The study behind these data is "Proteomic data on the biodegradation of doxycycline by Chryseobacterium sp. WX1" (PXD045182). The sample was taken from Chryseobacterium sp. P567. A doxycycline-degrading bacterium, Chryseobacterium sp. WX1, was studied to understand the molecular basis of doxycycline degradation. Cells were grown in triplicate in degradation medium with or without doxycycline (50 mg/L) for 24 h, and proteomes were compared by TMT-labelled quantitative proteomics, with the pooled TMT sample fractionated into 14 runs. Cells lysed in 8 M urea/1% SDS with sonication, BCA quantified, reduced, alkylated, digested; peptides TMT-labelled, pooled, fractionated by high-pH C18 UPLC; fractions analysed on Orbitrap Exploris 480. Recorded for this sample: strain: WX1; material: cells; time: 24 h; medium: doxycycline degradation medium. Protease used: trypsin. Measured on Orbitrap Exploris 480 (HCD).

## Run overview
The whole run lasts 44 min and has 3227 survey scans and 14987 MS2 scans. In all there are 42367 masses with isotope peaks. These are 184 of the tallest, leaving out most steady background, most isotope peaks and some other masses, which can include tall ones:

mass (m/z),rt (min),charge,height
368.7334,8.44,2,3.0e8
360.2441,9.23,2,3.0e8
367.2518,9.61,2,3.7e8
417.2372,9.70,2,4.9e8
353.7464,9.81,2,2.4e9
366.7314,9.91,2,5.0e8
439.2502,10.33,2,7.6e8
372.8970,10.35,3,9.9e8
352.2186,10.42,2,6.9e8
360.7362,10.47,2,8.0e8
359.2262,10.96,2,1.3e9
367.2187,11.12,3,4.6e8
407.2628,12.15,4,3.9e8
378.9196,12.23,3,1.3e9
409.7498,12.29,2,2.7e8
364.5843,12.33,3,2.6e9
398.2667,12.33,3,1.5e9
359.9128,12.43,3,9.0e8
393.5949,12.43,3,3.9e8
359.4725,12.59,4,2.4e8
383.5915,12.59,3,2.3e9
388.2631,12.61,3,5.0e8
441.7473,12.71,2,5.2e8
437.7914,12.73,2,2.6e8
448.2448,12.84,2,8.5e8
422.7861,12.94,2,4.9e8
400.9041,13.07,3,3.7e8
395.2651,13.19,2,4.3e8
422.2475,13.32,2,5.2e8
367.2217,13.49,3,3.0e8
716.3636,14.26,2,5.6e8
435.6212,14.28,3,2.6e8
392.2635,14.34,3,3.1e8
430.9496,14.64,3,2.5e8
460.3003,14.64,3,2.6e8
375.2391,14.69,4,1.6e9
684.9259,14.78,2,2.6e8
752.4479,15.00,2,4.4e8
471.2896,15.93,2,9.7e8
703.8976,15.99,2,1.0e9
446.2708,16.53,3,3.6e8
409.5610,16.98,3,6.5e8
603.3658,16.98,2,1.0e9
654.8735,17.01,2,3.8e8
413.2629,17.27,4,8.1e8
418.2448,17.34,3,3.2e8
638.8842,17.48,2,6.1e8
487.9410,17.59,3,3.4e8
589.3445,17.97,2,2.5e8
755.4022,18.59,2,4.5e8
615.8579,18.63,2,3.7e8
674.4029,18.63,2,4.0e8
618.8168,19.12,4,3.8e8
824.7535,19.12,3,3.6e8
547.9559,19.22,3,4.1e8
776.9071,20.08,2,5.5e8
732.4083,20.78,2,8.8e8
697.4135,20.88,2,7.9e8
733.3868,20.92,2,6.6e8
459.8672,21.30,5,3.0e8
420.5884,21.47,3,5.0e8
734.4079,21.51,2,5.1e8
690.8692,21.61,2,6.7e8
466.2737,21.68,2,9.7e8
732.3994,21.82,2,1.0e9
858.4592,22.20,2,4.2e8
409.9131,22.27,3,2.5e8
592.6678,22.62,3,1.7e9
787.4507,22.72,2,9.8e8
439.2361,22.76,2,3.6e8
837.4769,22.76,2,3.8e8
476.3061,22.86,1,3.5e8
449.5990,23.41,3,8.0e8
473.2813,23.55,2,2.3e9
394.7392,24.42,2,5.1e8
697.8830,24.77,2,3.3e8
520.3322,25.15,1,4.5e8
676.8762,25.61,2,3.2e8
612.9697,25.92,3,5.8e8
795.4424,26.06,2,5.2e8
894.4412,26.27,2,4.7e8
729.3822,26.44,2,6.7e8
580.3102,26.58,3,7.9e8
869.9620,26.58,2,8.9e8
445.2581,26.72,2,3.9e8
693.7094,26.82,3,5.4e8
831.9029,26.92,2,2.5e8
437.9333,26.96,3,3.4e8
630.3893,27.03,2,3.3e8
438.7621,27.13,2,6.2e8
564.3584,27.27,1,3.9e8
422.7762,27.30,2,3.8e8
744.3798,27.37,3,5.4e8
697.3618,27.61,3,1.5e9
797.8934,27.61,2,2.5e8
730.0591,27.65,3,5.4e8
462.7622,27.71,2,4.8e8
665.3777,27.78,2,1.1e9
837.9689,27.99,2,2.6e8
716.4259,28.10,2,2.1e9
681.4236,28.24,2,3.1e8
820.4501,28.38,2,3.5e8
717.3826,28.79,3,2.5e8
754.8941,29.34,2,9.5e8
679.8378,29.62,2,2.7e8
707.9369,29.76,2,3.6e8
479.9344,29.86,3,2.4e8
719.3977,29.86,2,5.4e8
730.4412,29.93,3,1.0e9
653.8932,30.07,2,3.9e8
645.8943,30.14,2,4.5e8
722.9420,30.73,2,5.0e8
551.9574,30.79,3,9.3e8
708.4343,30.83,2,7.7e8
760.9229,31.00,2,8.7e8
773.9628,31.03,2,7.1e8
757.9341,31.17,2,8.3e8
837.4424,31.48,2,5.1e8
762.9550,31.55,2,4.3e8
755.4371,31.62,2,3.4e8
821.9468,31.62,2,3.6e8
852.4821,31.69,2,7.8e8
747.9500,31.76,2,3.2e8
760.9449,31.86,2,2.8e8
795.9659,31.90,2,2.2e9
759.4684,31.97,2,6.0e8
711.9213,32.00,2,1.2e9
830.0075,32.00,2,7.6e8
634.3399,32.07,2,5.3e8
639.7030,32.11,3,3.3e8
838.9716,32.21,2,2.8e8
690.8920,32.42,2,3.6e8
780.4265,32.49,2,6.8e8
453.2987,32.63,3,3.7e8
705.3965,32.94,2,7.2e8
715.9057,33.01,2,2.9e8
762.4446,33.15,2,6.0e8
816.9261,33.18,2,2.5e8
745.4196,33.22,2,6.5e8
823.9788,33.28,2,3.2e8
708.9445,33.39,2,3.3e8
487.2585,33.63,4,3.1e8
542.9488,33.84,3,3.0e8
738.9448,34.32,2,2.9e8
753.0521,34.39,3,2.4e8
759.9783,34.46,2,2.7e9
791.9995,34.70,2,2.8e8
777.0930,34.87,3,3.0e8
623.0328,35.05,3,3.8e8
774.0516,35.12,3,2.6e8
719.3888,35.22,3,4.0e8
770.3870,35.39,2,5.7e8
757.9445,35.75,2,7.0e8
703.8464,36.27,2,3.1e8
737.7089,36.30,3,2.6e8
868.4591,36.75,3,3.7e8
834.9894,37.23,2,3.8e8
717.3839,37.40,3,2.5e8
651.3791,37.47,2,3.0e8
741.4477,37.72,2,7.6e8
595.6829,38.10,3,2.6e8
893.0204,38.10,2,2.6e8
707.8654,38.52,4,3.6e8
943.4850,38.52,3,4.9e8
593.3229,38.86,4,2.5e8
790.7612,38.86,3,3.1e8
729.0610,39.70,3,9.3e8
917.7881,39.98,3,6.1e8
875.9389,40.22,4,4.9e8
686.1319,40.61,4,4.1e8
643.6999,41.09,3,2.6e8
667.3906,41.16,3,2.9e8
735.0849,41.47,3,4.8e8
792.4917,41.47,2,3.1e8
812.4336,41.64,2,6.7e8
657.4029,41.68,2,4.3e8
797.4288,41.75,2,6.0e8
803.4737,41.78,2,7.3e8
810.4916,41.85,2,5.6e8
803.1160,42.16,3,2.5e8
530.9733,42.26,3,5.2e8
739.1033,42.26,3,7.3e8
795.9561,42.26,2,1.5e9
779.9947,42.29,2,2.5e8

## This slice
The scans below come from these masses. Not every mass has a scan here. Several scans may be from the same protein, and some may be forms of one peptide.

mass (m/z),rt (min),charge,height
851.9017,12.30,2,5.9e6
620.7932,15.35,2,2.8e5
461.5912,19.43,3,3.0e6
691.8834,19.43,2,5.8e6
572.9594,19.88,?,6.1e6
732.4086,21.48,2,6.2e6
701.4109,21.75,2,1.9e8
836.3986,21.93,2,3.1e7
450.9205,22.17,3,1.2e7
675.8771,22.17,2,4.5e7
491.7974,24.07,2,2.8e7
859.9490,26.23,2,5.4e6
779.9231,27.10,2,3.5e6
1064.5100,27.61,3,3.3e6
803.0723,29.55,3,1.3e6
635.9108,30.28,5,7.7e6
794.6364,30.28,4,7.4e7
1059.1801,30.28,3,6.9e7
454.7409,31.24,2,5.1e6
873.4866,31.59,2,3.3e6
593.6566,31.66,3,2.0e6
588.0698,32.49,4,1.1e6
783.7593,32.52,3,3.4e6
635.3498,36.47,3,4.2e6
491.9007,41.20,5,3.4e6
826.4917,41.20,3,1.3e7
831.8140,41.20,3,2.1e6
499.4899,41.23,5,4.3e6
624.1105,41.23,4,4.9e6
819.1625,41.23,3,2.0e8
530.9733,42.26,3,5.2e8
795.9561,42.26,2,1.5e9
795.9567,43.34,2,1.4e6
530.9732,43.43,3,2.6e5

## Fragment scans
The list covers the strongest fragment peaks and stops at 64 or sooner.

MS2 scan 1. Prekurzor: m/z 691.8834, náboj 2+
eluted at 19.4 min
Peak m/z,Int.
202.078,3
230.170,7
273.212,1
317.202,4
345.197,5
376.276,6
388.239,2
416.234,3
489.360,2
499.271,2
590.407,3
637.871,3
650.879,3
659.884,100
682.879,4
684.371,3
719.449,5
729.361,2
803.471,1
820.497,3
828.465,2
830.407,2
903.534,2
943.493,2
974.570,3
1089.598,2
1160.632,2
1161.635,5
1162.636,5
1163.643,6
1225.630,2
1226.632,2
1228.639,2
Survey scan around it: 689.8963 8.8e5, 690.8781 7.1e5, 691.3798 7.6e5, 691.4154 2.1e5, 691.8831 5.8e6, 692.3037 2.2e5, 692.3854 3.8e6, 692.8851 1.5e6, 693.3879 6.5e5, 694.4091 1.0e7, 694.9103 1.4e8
Peptide: [TMT6plex]-DAM[Oxidation]TETLK[TMT6plex] (firm, 99%)
From: Isocitrate dehydrogenase [NADP] (EG352_06005, A0AAD1DVL9, Chryseobacterium indologenes)
Marked peaks:
intact tag	230.170
a1	317.202
b1	345.197
y1	376.276
a2	388.239
b2	416.234
y2	489.360
b3-CH4SO	499.271
y3	590.407
precursor-CH4SO 2+	659.884
precursor-H2O 2+	682.879
y4	719.449
b5-CH4SO	729.361
y5-NH3	803.471
y5	820.497
b6-CH4SO	830.407
y6-CH4SO	903.534
b7-CH4SO	943.493
y7-CH4SO	974.570

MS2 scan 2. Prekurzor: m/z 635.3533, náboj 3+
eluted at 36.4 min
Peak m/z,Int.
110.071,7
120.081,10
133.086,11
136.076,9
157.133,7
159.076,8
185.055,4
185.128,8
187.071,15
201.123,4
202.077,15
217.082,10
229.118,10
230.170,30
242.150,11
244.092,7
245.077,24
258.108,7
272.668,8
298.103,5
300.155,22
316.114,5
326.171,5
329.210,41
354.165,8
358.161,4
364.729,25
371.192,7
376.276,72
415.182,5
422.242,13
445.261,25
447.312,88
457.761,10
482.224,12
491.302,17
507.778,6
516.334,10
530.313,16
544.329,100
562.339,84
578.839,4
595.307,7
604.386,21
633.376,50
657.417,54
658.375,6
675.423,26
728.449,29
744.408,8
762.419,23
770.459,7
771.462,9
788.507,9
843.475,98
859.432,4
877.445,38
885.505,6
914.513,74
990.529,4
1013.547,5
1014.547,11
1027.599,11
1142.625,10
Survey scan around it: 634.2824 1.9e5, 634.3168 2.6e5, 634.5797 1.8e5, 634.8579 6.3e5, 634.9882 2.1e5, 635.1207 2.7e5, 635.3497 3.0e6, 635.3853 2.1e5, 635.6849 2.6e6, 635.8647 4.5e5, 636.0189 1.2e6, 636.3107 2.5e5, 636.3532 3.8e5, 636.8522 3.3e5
Peptide: [TMT6plex]-SQVLADALDEAN[Deamidated]AK[TMT6plex] (firm, 99%)
From: Isocitrate dehydrogenase [NADP] (EG352_06005, A0AAD1DVL9, Chryseobacterium indologenes)
Marked peaks:
int LA-CO	157.133
int AD-CO	159.076
int LA	185.128
int AD	187.071
int LD-CO	201.123
int DE-CO	217.082
int LD	229.118
intact tag	230.170
int DE	245.077
int ADA	258.108
int DEA-H2O	298.103
int LAD	300.155
int DEA	316.114
int LDE	358.161
int LADA	371.192
y1	376.276
int DALD	415.182
b2	445.261
y2	447.312
a3	516.334
b3	544.329
y3	562.339
y4	633.376
b4	657.417
b5	728.449
y5-H2O	744.408
y5	762.419
b6	843.475
y6-H2O	859.432
y6	877.445
b7	914.513
y7	990.529
b8	1027.599
b9	1142.625

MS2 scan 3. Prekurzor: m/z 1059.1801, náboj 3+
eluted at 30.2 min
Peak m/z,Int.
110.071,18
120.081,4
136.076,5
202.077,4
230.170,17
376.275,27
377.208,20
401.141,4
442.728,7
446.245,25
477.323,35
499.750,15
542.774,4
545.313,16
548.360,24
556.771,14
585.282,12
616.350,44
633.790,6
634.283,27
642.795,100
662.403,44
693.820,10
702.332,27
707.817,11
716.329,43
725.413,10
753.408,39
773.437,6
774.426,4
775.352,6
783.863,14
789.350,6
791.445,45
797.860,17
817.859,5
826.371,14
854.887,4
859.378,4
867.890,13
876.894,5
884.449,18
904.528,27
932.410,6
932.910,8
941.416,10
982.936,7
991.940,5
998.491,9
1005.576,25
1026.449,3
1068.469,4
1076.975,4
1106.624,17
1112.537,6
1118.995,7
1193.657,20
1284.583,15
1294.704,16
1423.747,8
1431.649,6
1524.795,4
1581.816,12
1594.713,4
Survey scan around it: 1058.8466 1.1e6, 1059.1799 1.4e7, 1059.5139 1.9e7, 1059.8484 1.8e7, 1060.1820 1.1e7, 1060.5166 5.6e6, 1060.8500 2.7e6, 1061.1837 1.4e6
Peptide: [TMT6plex]-TDVAHMNNGDFYGTETSTTLENATK[TMT6plex] (firm, 99%)
From: Isocitrate dehydrogenase [NADP] (EG352_06005, A0AAD1DVL9, Chryseobacterium indologenes)
Marked peaks:
imm H	110.071
imm F	120.081
imm Y	136.076
intact tag	230.170
y1	376.275
b5 2+	377.208
int NNGD	401.141
b6 2+	442.728
b2	446.245
y2	477.323
b7 2+	499.750
b3	545.313
y3	548.360
b8 2+	556.771
b9 2+	585.282
b4	616.350
b10-H2O 2+	633.790
b10-NH3 2+	634.283
b10 2+	642.795
y4	662.403
b11-NH3 2+	707.817
b11 2+	716.329
a5	725.413
b5	753.408
y5-H2O	773.437
y5-NH3	774.426
b12-NH3 2+	789.350
y5	791.445
b12 2+	797.860
b13-NH3 2+	817.859
b13 2+	826.371
b14-H2O 2+	867.890
b14 2+	876.894
b6	884.449
y6	904.528
b15-H2O 2+	932.410
b15-NH3 2+	932.910
b15 2+	941.416
b16-H2O 2+	982.936
b16 2+	991.940
b7	998.491
y7	1005.576
b17-H2O 2+	1026.449
b18-H2O 2+	1076.975
y8	1106.624
b8	1112.537
y9	1193.657
b10	1284.583
y10	1294.704
y11	1423.747
b11	1431.649
y12	1524.795
y13	1581.816
b12	1594.713

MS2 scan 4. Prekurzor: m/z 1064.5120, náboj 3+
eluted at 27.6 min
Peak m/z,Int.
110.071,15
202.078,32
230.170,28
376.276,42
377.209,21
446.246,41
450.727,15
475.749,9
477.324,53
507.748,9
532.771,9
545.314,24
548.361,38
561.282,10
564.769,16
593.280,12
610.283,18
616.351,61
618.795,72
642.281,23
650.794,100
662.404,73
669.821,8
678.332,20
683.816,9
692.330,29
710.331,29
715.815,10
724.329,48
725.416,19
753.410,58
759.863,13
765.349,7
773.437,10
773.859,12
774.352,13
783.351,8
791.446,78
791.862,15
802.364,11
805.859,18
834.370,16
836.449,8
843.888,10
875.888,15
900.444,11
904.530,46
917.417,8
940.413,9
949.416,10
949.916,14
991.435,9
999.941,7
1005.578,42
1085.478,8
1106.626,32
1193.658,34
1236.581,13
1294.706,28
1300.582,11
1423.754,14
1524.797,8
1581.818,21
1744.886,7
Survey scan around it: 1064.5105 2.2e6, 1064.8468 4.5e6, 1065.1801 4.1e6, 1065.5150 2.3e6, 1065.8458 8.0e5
Compared with scan 3, the neutral mass is about 16.00 Da heavier. Shared peaks include that scan's y6, y7, y8, y9, y10, y11, y12 and y13. Moved by the same mass, divided by the ion's charge: scan 3's b6 to 900.444, b6 2+ to 450.727, b7 2+ to 507.748, b8 2+ to 564.769, b9 2+ to 593.280.
Peptide: [TMT6plex]-TDVAHM[Oxidation]NNGDFYGTETSTTLENATK[TMT6plex] (firm, 99%)
From: Isocitrate dehydrogenase [NADP] (EG352_06005, A0AAD1DVL9, Chryseobacterium indologenes)
Marked peaks:
imm H	110.071
intact tag	230.170
y1	376.276
b5 2+	377.209
b2	446.246
b6 2+	450.727
y2	477.324
b7 2+	507.748
b3	545.314
y3	548.361
b8 2+	564.769
b9 2+	593.280
b4	616.351
b10-NH3 2+	642.281
b10 2+	650.794
y4	662.404
b11-NH3 2+	715.815
b11 2+	724.329
a5	725.416
b5	753.410
y5-H2O	773.437
y5	791.446
b12 2+	805.859
b13 2+	834.370
b6-CH4SO	836.449
b14-H2O 2+	875.888
b6	900.444
y6	904.530
b15-H2O 2+	940.413
b15 2+	949.416
b15 2+ isotope	949.916
b16-NH3 2+	991.435
b16 2+	999.941
y7	1005.578
y8	1106.626
y9	1193.658
b10-CH4SO	1236.581
y10	1294.706
b10	1300.582
y11	1423.754
y12	1524.797
y13	1581.818
y14	1744.886

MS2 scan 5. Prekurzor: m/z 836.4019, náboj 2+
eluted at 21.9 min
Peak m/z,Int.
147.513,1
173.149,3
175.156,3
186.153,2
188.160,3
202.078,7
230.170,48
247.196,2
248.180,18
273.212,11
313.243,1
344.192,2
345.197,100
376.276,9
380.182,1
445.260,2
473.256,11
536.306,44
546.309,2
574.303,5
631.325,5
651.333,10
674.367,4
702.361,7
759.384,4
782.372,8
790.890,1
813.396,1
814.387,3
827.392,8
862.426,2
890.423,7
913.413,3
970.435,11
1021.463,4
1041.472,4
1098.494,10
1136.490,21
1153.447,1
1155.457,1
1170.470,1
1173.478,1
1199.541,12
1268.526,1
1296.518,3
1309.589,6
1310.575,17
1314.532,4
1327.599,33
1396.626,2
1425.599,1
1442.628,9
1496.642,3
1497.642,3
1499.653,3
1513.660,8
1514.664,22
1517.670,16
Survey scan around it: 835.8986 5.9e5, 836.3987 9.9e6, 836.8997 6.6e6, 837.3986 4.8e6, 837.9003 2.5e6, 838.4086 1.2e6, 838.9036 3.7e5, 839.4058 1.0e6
Peptide: [TMT6plex]-N[Deamidated]QTGAGMMDC[Carbamidomethyl]K[TMT6plex] (firm, 99%)
From: Elongation factor Ts (tsf, A0A1Z3W582, Chryseobacterium indologenes)
Marked peaks:
intact tag	230.170
b1	345.197
y1	376.276
a2	445.260
b2	473.256
y2	536.306
a3	546.309
b3	574.303
b4	631.325
y3	651.333
a5	674.367
b5	702.361
b6	759.384
y4	782.372
precursor-H2O 2+	827.392
a7	862.426
b7	890.423
y5	913.413
y6	970.435
b8	1021.463
y7	1041.472
y8	1098.494
b9	1136.490
y9	1199.541
a10	1268.526
b10	1296.518
y10-H2O	1309.589
y10-NH3	1310.575
y10	1327.599

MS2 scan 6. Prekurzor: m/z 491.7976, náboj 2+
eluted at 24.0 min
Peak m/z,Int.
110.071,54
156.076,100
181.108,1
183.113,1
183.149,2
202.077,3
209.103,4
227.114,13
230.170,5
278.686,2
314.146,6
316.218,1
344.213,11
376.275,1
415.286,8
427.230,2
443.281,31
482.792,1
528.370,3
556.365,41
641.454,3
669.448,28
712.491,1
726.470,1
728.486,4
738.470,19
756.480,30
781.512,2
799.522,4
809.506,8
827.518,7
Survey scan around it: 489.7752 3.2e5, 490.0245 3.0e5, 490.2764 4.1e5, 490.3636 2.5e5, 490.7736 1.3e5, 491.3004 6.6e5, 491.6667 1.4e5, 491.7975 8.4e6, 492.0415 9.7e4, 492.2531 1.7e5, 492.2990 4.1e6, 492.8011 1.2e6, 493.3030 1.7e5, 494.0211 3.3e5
Peptide: [TMT6plex]-NVLLSAH (firm, 99%)
From: Isocitrate dehydrogenase [NADP] (EG352_06005, A0AAD1DVL9, Chryseobacterium indologenes)
Marked peaks:
imm H	110.071
y1	156.076
y2-H2O	209.103
y2	227.114
intact tag	230.170
y3	314.146
a1	316.218
b1	344.213
a2	415.286
y4	427.230
b2	443.281
precursor-H2O 2+	482.792
a3	528.370
b3	556.365
a4	641.454
b4	669.448
a5	728.486
b5-H2O	738.470
b5	756.480
a6	799.522
b6-H2O	809.506
b6	827.518

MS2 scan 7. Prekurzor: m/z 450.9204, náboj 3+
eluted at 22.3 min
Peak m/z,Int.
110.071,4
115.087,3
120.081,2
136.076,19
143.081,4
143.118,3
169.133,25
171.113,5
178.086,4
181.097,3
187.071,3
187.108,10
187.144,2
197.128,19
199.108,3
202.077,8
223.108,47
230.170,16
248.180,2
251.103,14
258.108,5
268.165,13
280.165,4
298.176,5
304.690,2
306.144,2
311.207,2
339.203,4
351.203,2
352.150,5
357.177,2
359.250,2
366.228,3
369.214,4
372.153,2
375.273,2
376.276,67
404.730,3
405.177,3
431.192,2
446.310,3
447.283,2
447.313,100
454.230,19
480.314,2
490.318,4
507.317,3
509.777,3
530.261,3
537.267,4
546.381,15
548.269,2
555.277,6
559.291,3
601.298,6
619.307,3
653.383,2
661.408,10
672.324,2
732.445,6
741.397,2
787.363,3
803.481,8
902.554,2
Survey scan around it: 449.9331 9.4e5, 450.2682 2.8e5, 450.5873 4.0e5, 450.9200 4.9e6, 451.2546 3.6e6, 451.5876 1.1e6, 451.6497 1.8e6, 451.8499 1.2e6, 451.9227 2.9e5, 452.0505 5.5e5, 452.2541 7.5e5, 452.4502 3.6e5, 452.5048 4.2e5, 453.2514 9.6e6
Peptide: SYTPVAADVAK[TMT6plex] (firm, 99%)
From: Elongation factor Ts (tsf, A0A1Z3W582, Chryseobacterium indologenes)
Marked peaks:
int AA-CO	115.087
imm Y	136.076
int AA	143.081
int VA-CO	143.118
int PV-CO	169.133
int VA	171.113
int TP-H2O	181.097
int AD	187.071
int PV	197.128
int TP	199.108
a2	223.108
intact tag	230.170
b2	251.103
int AAD	258.108
int PVA	268.165
int TPV-H2O	280.165
int TPV	298.176
int PVAA	339.203
b3	352.150
int VAAD	357.177
y1-NH3	359.250
int TPVA	369.214
y1	376.276
b4-H2O	431.192
y2	447.313
int PVAAD	454.230
b5-H2O	530.261
y3	546.381
b5	548.269
b6-H2O	601.298
b6	619.307
y4	661.408
y5	732.445
b8-H2O	787.363
y6	803.481
y7	902.554

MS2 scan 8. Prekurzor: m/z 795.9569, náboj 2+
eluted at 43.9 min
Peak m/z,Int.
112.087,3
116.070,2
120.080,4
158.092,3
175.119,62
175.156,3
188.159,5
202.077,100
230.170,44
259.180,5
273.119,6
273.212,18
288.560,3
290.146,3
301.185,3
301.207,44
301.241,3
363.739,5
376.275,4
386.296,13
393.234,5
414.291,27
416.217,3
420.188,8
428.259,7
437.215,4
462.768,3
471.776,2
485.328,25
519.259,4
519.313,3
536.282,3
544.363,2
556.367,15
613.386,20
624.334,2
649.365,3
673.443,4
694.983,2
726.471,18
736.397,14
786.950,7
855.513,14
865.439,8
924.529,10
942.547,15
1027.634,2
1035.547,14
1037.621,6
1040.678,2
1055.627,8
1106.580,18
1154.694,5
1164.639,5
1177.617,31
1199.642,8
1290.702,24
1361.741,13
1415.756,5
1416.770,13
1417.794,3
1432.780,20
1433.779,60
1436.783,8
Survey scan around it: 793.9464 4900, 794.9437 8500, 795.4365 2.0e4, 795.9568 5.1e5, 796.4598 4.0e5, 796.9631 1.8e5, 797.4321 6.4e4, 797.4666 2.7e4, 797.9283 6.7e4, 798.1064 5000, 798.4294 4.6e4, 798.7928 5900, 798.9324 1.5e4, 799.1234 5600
Peptide: [TMT6plex]-AIAAGIESIVFDR (firm, 99%)
From: Large ribosomal subunit protein uL18 (rplR, A0AAD1DW15, Chryseobacterium indologenes)
Marked peaks:
imm R-NH3	112.087
imm F	120.080
y1-NH3	158.092
y1	175.119
intact tag	230.170
y2-NH3	273.119
a1	273.212
y2	290.146
b1	301.207
a2	386.296
b2	414.291
y3-NH3	420.188
y3	437.215
b3	485.328
y4-NH3	519.259
y4	536.282
b4	556.367
b5	613.386
y5	649.365
b6	726.471
y6	736.397
precursor-H2O 2+	786.950
b7	855.513
y7	865.439
b8-H2O	924.529
b8	942.547
a9	1027.634
y9	1035.547
b9-H2O	1037.621
b9	1055.627
y10	1106.580
b10	1154.694
y11	1177.617
y12	1290.702

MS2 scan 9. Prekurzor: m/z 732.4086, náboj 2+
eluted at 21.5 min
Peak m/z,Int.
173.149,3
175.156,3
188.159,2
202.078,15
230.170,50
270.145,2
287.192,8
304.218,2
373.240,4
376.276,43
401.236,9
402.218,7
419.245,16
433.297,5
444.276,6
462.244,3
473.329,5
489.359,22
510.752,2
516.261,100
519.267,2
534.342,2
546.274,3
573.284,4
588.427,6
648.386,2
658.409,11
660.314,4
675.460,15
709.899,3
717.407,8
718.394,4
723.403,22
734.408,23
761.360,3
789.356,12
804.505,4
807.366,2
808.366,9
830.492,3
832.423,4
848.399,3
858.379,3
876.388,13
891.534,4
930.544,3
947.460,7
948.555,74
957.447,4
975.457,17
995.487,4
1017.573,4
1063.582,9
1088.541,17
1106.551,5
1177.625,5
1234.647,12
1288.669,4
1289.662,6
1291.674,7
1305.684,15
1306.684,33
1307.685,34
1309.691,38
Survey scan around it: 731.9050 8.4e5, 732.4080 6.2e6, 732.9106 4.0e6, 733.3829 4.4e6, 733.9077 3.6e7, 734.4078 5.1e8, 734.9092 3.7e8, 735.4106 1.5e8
Peptide: [TMT6plex]-GNDGSESVLK[TMT6plex] (firm, 99%)
From: Isocitrate dehydrogenase [NADP] (EG352_06005, A0AAD1DVL9, Chryseobacterium indologenes)
Marked peaks:
intact tag	230.170
b1	287.192
a2	373.240
y1	376.276
b2	401.236
y2	489.359
b3	516.261
b4	573.284
y3	588.427
b5	660.314
y4	675.460
precursor-H2O 2+	723.403
a6	761.360
b6	789.356
y5	804.505
a7	848.399
b7-H2O	858.379
b7	876.388
y6	891.534
y7-H2O	930.544
a8	947.460
y7	948.555
b8-H2O	957.447
b8	975.457
y8	1063.582
b9	1088.541
y9	1177.625

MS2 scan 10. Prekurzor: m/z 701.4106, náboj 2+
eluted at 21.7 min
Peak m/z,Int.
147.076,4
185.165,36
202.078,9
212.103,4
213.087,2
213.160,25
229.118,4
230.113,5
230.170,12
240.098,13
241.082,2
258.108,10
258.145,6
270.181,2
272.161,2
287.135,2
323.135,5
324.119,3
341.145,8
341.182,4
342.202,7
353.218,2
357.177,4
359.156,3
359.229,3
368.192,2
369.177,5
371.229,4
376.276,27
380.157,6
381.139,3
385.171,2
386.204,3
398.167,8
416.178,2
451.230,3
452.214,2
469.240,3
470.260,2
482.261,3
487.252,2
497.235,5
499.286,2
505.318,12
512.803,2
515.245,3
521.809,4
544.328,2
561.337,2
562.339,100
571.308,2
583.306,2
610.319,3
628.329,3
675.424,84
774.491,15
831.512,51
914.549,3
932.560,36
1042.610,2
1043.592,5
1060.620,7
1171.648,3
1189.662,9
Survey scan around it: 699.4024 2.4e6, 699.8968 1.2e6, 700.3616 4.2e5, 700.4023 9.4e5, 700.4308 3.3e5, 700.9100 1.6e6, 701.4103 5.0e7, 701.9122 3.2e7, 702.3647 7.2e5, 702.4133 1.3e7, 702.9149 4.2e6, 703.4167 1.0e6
Peptide: LVEQTGVIGEK[TMT6plex] (firm, 99%)
From: Elongation factor Ts (tsf, A0A1Z3W582, Chryseobacterium indologenes)
Marked peaks:
a2	185.165
int QT-H2O	212.103
b2	213.160
int VE	229.118
int QT	230.113
intact tag	230.170
int EQ-H2O	240.098
int EQ	258.108
int TGV	258.145
int GVI	270.181
int QTG	287.135
int EQT-H2O	341.145
b3	342.202
int VEQ	357.177
int EQT	359.156
int TGVI	371.229
y1	376.276
int QTGV	386.204
int EQTG	416.178
b4	470.260
y2	505.318
y8-H2O 2+	521.809
y3-H2O	544.328
y3	562.339
b5	571.308
b6-H2O	610.319
b6	628.329
y4	675.424
y5	774.491
y6	831.512
y7-H2O	914.549
y7	932.560
y8-H2O	1042.610
y8-NH3	1043.592
y8	1060.620
y9-H2O	1171.648
y9	1189.662

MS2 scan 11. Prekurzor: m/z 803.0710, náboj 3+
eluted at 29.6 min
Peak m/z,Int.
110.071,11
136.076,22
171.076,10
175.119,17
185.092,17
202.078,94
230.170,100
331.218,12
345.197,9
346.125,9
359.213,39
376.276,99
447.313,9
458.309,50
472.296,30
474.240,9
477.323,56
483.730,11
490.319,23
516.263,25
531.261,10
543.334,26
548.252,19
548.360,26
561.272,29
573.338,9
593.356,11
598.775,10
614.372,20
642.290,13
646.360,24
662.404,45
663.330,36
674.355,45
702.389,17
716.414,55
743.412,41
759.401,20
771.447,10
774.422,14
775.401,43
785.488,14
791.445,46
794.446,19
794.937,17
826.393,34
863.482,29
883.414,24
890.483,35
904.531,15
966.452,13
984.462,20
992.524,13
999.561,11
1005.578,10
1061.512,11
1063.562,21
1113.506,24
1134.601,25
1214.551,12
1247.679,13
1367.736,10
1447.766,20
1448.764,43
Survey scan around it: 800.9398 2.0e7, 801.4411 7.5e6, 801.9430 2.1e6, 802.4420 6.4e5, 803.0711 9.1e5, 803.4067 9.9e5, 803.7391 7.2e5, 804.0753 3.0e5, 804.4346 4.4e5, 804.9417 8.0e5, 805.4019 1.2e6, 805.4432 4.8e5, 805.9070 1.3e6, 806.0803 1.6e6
Against scan 3, the neutral mass is about 768.33 Da lighter. Shared peaks include that scan's y1, y2, y3, y4, y5, y6 and y7. Moved by the same mass: scan 3's b10 to 516.263 (b3 here), b11 to 663.330 (b4 here), b12 to 826.393 (b5 here).
Peptide: [TMT6plex]-NGDFYGTETSTTLENATK[TMT6plex] (firm, 99%)
From: Isocitrate dehydrogenase [NADP] (EG352_06005, A0AAD1DVL9, Chryseobacterium indologenes)
Marked peaks:
imm Y	136.076
intact tag	230.170
y1	376.276
y2	477.323
b3	516.263
y3	548.360
y4	662.404
b4	663.330
y5-NH3	774.422
y5	791.445
b5	826.393
b6	883.414
y6	904.531
b7-H2O	966.452
b7	984.462
y7	1005.578
b8	1113.506
b9	1214.551

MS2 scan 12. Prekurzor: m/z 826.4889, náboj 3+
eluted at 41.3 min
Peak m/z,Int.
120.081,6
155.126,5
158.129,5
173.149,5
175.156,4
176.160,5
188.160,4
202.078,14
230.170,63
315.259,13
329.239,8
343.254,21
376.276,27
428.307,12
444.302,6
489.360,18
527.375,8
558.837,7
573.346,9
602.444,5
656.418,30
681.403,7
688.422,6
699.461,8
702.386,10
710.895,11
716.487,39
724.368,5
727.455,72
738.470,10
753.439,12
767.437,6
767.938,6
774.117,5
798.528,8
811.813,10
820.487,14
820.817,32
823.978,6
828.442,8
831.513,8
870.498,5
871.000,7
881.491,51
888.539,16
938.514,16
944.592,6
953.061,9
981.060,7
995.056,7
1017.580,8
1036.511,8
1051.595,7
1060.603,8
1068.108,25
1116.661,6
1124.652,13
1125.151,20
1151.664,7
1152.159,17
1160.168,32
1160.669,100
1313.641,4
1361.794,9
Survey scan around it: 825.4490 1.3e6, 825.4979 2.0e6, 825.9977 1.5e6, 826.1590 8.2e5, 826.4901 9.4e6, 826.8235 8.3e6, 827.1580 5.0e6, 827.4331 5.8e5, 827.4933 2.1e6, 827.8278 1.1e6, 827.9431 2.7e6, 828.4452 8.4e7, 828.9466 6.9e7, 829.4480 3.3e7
Peptide: no confident match

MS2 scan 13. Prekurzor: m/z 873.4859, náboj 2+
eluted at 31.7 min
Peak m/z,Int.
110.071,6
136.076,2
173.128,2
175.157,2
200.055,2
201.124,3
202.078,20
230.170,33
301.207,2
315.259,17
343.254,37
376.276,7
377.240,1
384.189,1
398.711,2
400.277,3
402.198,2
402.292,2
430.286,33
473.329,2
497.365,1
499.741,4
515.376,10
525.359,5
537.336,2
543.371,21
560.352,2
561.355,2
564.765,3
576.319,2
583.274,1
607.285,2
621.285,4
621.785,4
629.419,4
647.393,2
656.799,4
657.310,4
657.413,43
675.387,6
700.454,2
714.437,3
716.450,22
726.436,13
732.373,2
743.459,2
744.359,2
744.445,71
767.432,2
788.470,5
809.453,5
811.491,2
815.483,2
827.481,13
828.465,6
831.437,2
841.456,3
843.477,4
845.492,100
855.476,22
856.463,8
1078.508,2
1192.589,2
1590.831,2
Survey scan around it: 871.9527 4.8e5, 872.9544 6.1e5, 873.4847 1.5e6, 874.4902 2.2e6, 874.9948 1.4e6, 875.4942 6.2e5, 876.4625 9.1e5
Peptide: no peptide assigned

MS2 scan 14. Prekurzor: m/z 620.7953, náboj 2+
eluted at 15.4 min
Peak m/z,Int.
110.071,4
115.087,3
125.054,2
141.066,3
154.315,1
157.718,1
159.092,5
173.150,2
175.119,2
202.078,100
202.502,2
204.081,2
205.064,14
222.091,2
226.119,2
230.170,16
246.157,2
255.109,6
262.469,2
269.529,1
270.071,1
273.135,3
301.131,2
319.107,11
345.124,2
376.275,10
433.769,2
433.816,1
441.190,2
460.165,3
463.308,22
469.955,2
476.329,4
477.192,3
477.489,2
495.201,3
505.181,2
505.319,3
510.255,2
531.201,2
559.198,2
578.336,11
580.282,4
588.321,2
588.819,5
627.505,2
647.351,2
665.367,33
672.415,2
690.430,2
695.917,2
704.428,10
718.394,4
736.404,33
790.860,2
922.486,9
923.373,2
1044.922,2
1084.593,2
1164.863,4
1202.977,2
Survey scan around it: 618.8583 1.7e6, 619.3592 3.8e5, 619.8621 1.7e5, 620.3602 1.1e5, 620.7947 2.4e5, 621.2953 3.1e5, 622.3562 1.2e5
Peptide: M[Oxidation]GNWASDSK[TMT6plex] (firm, 99%)
From: a variant or close relative of Isocitrate dehydrogenase [NADP] (EG352_06005, A0AAD1DVL9, Chryseobacterium indologenes)
Marked peaks:
b2-CH4SO	141.066
imm W	159.092
b2	205.064
intact tag	230.170
b3-CH4SO	255.109
int NW-CO	273.135
int NW	301.131
b3	319.107
y1	376.275
b4-CH4SO	441.190
y2	463.308
y7-NH3 2+	510.255
b5-NH3	559.198
y3	578.336
y4-H2O	647.351
y4	665.367
y5-H2O	718.394
y5	736.404
y6	922.486

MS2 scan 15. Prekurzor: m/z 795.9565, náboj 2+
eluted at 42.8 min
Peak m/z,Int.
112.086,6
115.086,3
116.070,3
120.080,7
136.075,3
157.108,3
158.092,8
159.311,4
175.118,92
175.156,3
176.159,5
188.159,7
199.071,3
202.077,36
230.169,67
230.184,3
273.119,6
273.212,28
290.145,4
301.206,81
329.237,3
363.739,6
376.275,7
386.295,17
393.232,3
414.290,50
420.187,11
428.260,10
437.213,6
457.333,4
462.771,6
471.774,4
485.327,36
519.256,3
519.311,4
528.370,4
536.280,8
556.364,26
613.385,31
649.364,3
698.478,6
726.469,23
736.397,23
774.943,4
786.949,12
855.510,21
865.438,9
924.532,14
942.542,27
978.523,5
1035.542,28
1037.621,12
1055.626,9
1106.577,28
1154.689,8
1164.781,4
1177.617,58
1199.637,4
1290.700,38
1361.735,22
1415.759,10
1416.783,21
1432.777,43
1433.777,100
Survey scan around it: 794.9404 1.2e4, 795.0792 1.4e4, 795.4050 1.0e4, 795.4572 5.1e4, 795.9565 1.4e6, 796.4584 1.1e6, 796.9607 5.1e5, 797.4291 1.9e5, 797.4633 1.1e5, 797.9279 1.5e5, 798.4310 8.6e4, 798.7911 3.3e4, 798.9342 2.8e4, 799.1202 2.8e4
The same precursor as scan 8. Recurring here: scan 8's y4, y5, y6, y7, y9, y10, y11 and y12.
Peptide: [TMT6plex]-AIAAGIESIVFDR (firm, 99%)
From: Large ribosomal subunit protein uL18 (rplR, A0AAD1DW15, Chryseobacterium indologenes)
Marked peaks:
imm R-NH3	112.086
imm F	120.080
y1-H2O	157.108
y1-NH3	158.092
y1	175.118
intact tag	230.169
y2-NH3	273.119
a1	273.212
y2	290.145
b1	301.206
a2	386.295
b2	414.290
y3-NH3	420.187
y3	437.213
a3	457.333
b3	485.327
y4-NH3	519.256
a4	528.370
y4	536.280
b4	556.364
b5	613.385
y5	649.364
a6	698.478
b6	726.469
y6	736.397
precursor-H2O 2+	786.949
b7	855.510
y7	865.438
b8-H2O	924.532
b8	942.542
y8	978.523
y9	1035.542
b9-H2O	1037.621
b9	1055.626
y10	1106.577
b10	1154.689
y11	1177.617
y12	1290.700
b12	1416.783

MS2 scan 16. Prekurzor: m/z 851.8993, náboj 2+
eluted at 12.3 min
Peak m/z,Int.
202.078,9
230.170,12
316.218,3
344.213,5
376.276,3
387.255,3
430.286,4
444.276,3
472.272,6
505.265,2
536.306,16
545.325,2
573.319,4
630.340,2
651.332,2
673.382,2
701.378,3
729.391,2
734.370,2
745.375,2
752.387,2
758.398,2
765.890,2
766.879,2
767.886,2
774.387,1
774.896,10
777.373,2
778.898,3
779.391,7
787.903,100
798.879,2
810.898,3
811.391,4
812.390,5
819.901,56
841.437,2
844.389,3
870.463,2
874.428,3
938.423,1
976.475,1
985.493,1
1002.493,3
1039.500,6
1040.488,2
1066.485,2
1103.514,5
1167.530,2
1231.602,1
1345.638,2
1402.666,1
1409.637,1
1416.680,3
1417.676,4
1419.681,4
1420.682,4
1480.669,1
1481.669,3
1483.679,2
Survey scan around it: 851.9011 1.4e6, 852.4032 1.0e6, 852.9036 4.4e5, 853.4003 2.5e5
Compared with scan 5, this peptide measures about 30.99 Da heavier. Recurring here: scan 5's y1, y2 and y3.
Peptide: [TMT6plex]-NQTGAGM[Oxidation]M[Oxidation]DC[Carbamidomethyl]K[TMT6plex] (good, 90%)
From: Elongation factor Ts (tsf, A0A1Z3W582, Chryseobacterium indologenes)
Marked peaks:
intact tag	230.170
a1	316.218
b1	344.213
y1	376.276
a2	444.276
b2	472.272
y2	536.306
a3	545.325
b3	573.319
b4	630.340
y3	651.332
a5	673.382
b5	701.378
y4-CH4SO	734.370
b6	758.398
precursor-CH4SO 2+	819.901
b7-CH4SO	841.437
y6-CH4SO	938.423
y8-CH4SO	1066.485
y9-CH4SO	1167.530

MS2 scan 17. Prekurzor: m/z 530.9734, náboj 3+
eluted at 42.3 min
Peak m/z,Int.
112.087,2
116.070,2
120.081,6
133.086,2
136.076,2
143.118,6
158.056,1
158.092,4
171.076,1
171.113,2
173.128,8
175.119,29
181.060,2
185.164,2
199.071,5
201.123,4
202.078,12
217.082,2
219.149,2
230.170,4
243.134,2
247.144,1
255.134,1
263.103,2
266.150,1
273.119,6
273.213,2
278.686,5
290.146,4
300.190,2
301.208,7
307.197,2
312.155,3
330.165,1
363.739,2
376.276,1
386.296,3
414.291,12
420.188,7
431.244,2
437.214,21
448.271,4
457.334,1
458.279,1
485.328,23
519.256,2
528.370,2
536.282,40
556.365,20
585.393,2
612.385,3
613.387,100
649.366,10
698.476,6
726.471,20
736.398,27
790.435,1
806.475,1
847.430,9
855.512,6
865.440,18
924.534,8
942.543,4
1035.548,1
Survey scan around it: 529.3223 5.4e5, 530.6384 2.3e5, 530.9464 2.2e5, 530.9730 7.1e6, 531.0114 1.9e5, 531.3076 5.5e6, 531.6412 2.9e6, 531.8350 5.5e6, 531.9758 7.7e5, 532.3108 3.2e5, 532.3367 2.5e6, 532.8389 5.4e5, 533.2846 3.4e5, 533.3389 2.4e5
The same neutral mass as scan 15, at another charge and at about the same time. The peaks in common include scan 15's y1, y2, y3, y4, y5, y6, y7 and y9.
Peptide: [TMT6plex]-AIAAGIESIVFDR (firm, 99%)
From: Large ribosomal subunit protein uL18 (rplR, A0AAD1DW15, Chryseobacterium indologenes)
Marked peaks:
imm R-NH3	112.087
imm F	120.081
int GI-CO	143.118
y1-NH3	158.092
int GI	171.113
int SI-CO	173.128
y1	175.119
int ES-H2O	199.071
int SI	201.123
int ES	217.082
int VF-CO	219.149
intact tag	230.170
int IE	243.134
int VF	247.144
int FD	263.103
y2-NH3	273.119
a1	273.213
y2	290.146
int SIV	300.190
b1	301.208
int IES-H2O	312.155
int IES	330.165
a2	386.296
b2	414.291
y3-NH3	420.188
y3	437.214
a3	457.334
b3	485.328
y4-NH3	519.256
a4	528.370
y4	536.282
b4	556.365
a5	585.393
b5	613.387
y5	649.366
a6	698.476
b6	726.471
y6	736.398
y7-H2O	847.430
b7	855.512
y7	865.440
b8-H2O	924.534
b8	942.543
y9	1035.548

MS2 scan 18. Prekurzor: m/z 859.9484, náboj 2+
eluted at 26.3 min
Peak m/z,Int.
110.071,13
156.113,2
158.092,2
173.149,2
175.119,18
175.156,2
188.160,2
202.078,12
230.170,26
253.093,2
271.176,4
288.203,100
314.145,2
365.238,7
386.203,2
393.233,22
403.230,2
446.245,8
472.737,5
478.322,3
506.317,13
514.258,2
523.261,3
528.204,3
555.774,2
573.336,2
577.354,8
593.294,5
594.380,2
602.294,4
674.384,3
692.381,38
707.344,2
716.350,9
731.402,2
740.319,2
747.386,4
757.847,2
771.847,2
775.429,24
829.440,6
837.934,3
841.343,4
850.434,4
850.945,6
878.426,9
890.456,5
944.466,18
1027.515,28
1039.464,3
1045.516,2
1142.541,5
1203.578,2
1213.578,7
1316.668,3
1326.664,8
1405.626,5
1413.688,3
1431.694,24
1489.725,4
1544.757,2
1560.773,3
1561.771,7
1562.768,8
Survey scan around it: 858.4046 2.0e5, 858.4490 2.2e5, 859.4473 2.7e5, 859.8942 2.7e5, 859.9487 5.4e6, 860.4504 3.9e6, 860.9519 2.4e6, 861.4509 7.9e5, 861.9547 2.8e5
Peptide: [TMT6plex]-YLADHDTTGLDIR (firm, 99%)
From: Isocitrate dehydrogenase [NADP] (EG352_06005, A0AAD1DVL9, Chryseobacterium indologenes)
Marked peaks:
imm H	110.071
y1-NH3	158.092
y1	175.119
intact tag	230.170
int DH	253.093
y2-NH3	271.176
y2	288.203
a1	365.238
y3-NH3	386.203
b1	393.233
y3	403.230
b6 2+	472.737
a2	478.322
b2	506.317
y9 2+	514.258
b7 2+	523.261
y5	573.336
b3	577.354
b9-H2O 2+	593.294
b9 2+	602.294
y6	674.384
b4	692.381
b11-H2O 2+	707.344
b11 2+	716.350
y7	775.429
b5	829.440
precursor-H2O 2+	850.945
y8	890.456
b6	944.466
y9	1027.515
b7	1045.516
y10	1142.541
b9	1203.578
y11	1213.578
b10	1316.668
y12	1326.664
b11-H2O	1413.688
b11	1431.694

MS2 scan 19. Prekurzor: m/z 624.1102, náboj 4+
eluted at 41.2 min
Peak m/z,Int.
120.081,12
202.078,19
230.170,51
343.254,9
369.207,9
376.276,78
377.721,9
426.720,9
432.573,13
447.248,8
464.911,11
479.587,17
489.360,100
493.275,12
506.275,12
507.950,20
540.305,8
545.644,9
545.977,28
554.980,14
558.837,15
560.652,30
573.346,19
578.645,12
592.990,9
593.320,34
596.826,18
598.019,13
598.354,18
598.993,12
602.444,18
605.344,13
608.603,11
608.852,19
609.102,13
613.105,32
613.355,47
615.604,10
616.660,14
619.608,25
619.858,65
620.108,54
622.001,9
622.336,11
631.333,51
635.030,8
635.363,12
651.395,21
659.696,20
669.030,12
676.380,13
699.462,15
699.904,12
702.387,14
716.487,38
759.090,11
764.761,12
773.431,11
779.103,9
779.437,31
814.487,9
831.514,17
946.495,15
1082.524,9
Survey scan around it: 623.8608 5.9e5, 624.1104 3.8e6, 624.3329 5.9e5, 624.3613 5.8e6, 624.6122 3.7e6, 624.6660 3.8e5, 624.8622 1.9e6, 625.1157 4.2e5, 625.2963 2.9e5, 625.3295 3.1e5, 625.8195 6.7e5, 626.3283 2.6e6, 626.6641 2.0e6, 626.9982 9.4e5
Peptide: [TMT6plex]-LTEEGK[TMT6plex]PANIIDNILK[TMT6plex] and a calcium ion in place of two protons (+37.947 Da), position not fixed by the fragments (good, 90%)
From: Elongation factor Ts (tsf, A0A1Z3W582, Chryseobacterium indologenes)
Marked peaks:
intact tag	230.170
b1	343.254
y1	376.276
y5-NH3 2+	426.720
y2	489.360
b6 2+	558.837
b3	573.346
y8-NH3 2+	596.826
y12 3+	598.019
b7-H2O 2+	598.354
y3	602.444
y8 2+	605.344
precursor-H2O 4+	619.608
precursor-NH3 4+	619.858
precursor-NH3 4+ isotope	620.108
y4-NH3	699.462
b9 2+	699.904
b4	702.387
y4	716.487
b13 2+	946.495

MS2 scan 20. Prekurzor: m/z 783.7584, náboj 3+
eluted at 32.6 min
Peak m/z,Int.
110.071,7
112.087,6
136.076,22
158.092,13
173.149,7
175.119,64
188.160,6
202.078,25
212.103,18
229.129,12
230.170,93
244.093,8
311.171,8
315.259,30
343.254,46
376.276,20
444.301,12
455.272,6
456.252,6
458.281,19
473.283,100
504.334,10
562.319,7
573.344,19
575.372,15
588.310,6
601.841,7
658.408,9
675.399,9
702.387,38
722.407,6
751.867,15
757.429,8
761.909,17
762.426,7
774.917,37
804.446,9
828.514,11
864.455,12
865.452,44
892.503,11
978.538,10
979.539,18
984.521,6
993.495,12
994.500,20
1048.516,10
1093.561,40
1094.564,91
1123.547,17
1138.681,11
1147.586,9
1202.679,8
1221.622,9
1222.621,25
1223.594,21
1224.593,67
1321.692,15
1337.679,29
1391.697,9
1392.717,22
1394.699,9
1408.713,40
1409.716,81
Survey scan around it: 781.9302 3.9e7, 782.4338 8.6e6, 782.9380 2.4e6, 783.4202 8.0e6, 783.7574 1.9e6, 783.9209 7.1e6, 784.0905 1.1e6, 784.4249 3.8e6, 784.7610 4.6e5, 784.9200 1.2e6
Peptide: [TMT6plex]-LDPTTM[Oxidation]GSVPNVGLM[Oxidation]AQK[TMT6plex] (good, 90%)
From: Isocitrate dehydrogenase [NADP] (EG352_06005, A0AAD1DVL9, Chryseobacterium indologenes)
Marked peaks:
intact tag	230.170
a1	315.259
b1	343.254
y1	376.276
b2	458.281
y2	504.334
y3	575.372
y9 2+	601.841
y4-CH4SO	658.408
y4	722.407
b5	757.429
precursor-CH4SO 3+	762.426
y6-CH4SO	828.514
b8-CH4SO	984.521
b8	1048.516
y9-CH4SO	1138.681
b9	1147.586
y9	1202.679
Further peaks fit a co-eluting peptide: [TMT6plex]-LTEEYLDQVAR/2 at m/z 783.42, with y1 175.119, b2 444.301, y4 473.283, b3 573.344, y5 588.310, b4 702.387, y7 864.455, b5 865.452, b6 978.538, y8 993.495, b7 1093.561, b8 1221.622, y10 1223.594

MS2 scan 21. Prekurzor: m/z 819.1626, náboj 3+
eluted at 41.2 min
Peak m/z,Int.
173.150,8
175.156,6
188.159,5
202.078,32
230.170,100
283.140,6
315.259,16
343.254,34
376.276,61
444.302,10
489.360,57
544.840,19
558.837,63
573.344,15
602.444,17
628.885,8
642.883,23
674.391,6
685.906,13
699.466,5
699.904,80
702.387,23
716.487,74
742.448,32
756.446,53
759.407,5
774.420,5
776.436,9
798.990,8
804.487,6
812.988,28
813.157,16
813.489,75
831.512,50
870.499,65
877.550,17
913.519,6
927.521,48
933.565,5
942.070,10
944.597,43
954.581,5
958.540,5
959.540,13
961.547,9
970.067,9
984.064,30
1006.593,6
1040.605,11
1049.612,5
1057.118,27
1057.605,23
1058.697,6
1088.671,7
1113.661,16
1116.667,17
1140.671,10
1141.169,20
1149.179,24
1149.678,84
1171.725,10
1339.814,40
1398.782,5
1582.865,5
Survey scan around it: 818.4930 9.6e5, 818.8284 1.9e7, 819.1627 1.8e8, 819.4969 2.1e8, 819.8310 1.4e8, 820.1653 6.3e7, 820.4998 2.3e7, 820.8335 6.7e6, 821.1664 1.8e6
Against scan 19, the neutral mass is about 37.95 Da lighter. The peaks in common include scan 19's b3, b4, b6 2+, b9 2+, y1, y2, y3 and y4. Shifted by that mass, divided by the ion's charge: scan 19's b13 2+ to 927.521.
Peptide: [TMT6plex]-LTEEGK[TMT6plex]PANIIDNILK[TMT6plex] (firm, 99%)
From: Elongation factor Ts (tsf, A0A1Z3W582, Chryseobacterium indologenes)
Marked peaks:
intact tag	230.170
int PAN	283.140
a1	315.259
b1	343.254
y1	376.276
b2	444.302
y2	489.360
b6 2+	558.837
b3	573.344
y3	602.444
b8 2+	642.883
a4	674.391
y4-NH3	699.466
b9 2+	699.904
b4	702.387
y4	716.487
b10 2+	756.446
b5	759.407
b11 2+	812.988
precursor-H2O 3+	813.157
precursor-NH3 3+	813.489
y5	831.512
b12 2+	870.499
y12 2+	877.550
b13 2+	927.521
y13-NH3 2+	933.565
y13 2+	942.070
y6	944.597
b14 2+	984.064
y14 2+	1006.593
b15 2+	1040.605
y15 2+	1057.118
a6	1088.671
b6	1116.667
y8	1171.725
y10	1339.814

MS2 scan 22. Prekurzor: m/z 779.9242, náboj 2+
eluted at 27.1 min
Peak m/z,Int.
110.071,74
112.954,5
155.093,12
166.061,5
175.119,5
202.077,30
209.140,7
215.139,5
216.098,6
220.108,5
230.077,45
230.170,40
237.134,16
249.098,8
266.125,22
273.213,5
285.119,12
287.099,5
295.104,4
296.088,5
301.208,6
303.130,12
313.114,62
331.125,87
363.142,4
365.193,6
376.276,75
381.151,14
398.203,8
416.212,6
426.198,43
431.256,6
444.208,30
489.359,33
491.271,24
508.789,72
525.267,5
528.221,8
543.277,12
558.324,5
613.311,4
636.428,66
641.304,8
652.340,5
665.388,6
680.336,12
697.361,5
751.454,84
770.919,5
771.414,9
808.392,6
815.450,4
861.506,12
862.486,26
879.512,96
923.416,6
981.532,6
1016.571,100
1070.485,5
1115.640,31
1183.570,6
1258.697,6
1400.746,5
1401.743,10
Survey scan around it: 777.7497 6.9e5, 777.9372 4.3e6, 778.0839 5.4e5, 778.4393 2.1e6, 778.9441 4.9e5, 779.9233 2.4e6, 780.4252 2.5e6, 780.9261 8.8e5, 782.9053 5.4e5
Peptide: DNTLVHQDFIK[TMT6plex] (firm, 99%)
From: Elongation factor Ts (tsf, A0A1Z3W582, Chryseobacterium indologenes)
Marked peaks:
imm H	110.071
int VH-CO	209.140
int TL	215.139
int NT	216.098
b2	230.077
intact tag	230.170
int VH	237.134
int HQ	266.125
a3	303.130
b3-H2O	313.114
b3	331.125
int VHQ	365.193
y1	376.276
int HQD	381.151
a4	416.212
b4-H2O	426.198
y5-H2O 2+	431.256
b4	444.208
y2	489.359
y6 2+	508.789
b5-H2O	525.267
int HQDF	528.221
b5	543.277
y7 2+	558.324
y3	636.428
a6	652.340
y9 2+	665.388
b6	680.336
y4	751.454
precursor-H2O 2+	770.919
precursor-NH3 2+	771.414
b7	808.392
y5-H2O	861.506
y5-NH3	862.486
y5	879.512
b8	923.416
y6	1016.571
b9	1070.485
y7	1115.640
b10	1183.570

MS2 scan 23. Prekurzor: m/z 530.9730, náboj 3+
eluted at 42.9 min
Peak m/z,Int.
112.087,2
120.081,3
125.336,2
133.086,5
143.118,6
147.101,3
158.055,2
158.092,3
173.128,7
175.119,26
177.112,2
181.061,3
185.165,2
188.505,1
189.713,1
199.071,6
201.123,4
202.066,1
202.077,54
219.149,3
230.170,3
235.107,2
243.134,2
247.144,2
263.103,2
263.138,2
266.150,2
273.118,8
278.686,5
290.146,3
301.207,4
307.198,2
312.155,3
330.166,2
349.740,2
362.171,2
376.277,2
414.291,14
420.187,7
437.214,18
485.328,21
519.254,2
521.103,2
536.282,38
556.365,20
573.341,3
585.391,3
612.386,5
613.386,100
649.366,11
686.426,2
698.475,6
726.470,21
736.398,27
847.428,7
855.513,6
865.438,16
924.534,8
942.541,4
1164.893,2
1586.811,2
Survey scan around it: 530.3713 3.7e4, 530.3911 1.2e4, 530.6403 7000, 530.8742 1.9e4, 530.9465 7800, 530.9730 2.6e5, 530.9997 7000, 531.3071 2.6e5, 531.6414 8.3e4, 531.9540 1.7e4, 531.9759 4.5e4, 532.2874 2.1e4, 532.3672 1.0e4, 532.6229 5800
Same precursor as scan 17. Recurring here: scan 17's b8, y1, y2, y3, y4, y5, y6 and y7.
Peptide: [TMT6plex]-AIAAGIESIVFDR (firm, 99%)
From: Large ribosomal subunit protein uL18 (rplR, A0AAD1DW15, Chryseobacterium indologenes)
Marked peaks:
imm R-NH3	112.087
imm F	120.081
y1-NH3	158.092
int SI-CO	173.128
y1	175.119
int SI	201.123
int VF-CO	219.149
intact tag	230.170
int FD-CO	235.107
int IE	243.134
int VF	247.144
int FD	263.103
y2-NH3	273.118
y2	290.146
b1	301.207
int IES-H2O	312.155
int IES	330.166
int VFD	362.171
b2	414.291
y3-NH3	420.187
y3	437.214
b3	485.328
y4-NH3	519.254
y4	536.282
b4	556.365
a5	585.391
b5	613.386
y5	649.366
a6	698.475
b6	726.470
y6	736.398
y7-H2O	847.428
b7	855.513
y7	865.438
b8-H2O	924.534
b8	942.541

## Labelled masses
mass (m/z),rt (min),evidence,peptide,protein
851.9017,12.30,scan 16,[TMT6plex]-NQTGAGM[Oxidation]M[Oxidation]DC[Carbamidomethyl]K[TMT6plex],tsf
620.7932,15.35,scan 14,M[Oxidation]GNWASDSK[TMT6plex],a variant or close relative of Isocitrate dehydrogenase [NADP] (A0AAD1DVL9)
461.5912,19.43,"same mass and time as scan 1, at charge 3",[TMT6plex]-DAM[Oxidation]TETLK[TMT6plex],Isocitrate dehydrogenase [NADP] (A0AAD1DVL9)
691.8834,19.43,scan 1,[TMT6plex]-DAM[Oxidation]TETLK[TMT6plex],Isocitrate dehydrogenase [NADP] (A0AAD1DVL9)
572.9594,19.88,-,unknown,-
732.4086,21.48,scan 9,[TMT6plex]-GNDGSESVLK[TMT6plex],Isocitrate dehydrogenase [NADP] (A0AAD1DVL9)
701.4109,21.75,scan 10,LVEQTGVIGEK[TMT6plex],tsf
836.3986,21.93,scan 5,[TMT6plex]-N[Deamidated]QTGAGMMDC[Carbamidomethyl]K[TMT6plex],tsf
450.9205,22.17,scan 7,SYTPVAADVAK[TMT6plex],tsf
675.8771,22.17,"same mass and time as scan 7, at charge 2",SYTPVAADVAK[TMT6plex],tsf
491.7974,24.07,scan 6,[TMT6plex]-NVLLSAH,Isocitrate dehydrogenase [NADP] (A0AAD1DVL9)
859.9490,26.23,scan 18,[TMT6plex]-YLADHDTTGLDIR,Isocitrate dehydrogenase [NADP] (A0AAD1DVL9)
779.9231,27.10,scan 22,DNTLVHQDFIK[TMT6plex],tsf
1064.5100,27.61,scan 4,[TMT6plex]-TDVAHM[Oxidation]NNGDFYGTETSTTLENATK[TMT6plex],Isocitrate dehydrogenase [NADP] (A0AAD1DVL9)
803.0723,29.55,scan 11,[TMT6plex]-NGDFYGTETSTTLENATK[TMT6plex],Isocitrate dehydrogenase [NADP] (A0AAD1DVL9)
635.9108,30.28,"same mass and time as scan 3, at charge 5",[TMT6plex]-TDVAHMNNGDFYGTETSTTLENATK[TMT6plex],Isocitrate dehydrogenase [NADP] (A0AAD1DVL9)
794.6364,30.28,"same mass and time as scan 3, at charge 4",[TMT6plex]-TDVAHMNNGDFYGTETSTTLENATK[TMT6plex],Isocitrate dehydrogenase [NADP] (A0AAD1DVL9)
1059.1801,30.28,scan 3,[TMT6plex]-TDVAHMNNGDFYGTETSTTLENATK[TMT6plex],Isocitrate dehydrogenase [NADP] (A0AAD1DVL9)
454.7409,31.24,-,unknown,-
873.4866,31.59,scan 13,unknown,-
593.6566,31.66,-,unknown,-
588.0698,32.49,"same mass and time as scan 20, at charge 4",[TMT6plex]-LDPTTM[Oxidation]GSVPNVGLM[Oxidation]AQK[TMT6plex],Isocitrate dehydrogenase [NADP] (A0AAD1DVL9)
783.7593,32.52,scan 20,[TMT6plex]-LDPTTM[Oxidation]GSVPNVGLM[Oxidation]AQK[TMT6plex],Isocitrate dehydrogenase [NADP] (A0AAD1DVL9)
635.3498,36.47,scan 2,[TMT6plex]-SQVLADALDEAN[Deamidated]AK[TMT6plex],Isocitrate dehydrogenase [NADP] (A0AAD1DVL9)
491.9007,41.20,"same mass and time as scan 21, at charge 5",[TMT6plex]-LTEEGK[TMT6plex]PANIIDNILK[TMT6plex],tsf
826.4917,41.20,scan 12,unknown,-
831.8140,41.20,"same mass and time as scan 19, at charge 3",[TMT6plex]-LTEEGK[TMT6plex]PANIIDNILK[TMT6plex] with a calcium ion in place of two protons (+37.947 Da); the site is not settled,tsf
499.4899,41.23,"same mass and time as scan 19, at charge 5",[TMT6plex]-LTEEGK[TMT6plex]PANIIDNILK[TMT6plex] + a calcium ion in place of two protons (+37.947 Da) (site open),tsf
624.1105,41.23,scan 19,"[TMT6plex]-LTEEGK[TMT6plex]PANIIDNILK[TMT6plex] and a calcium ion in place of two protons (+37.947 Da), position not fixed by the fragments",tsf
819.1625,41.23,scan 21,[TMT6plex]-LTEEGK[TMT6plex]PANIIDNILK[TMT6plex],tsf
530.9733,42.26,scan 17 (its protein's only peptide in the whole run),[TMT6plex]-AIAAGIESIVFDR,rplR (rests on one peptide)
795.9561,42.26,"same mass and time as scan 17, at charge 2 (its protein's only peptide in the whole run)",[TMT6plex]-AIAAGIESIVFDR,rplR (rests on one peptide)
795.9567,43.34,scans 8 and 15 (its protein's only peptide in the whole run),[TMT6plex]-AIAAGIESIVFDR,rplR (rests on one peptide)
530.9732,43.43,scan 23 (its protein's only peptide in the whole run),[TMT6plex]-AIAAGIESIVFDR,rplR (rests on one peptide)

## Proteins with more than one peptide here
- Scans 1, 2, 3, 4, 6, 9, 11, 14, 18 and 20: 9 peptides of Isocitrate dehydrogenase [NADP] (EG352_06005, A0AAD1DVL9, Chryseobacterium indologenes) or of its close relatives.
- Scans 5, 7, 10, 16, 19, 21 and 22: 5 peptides of Elongation factor Ts (tsf, A0A1Z3W582, Chryseobacterium indologenes). These scans cover residues 2-12, 15-25, 126-136, 213-228 and 237-247 of its 275 residues.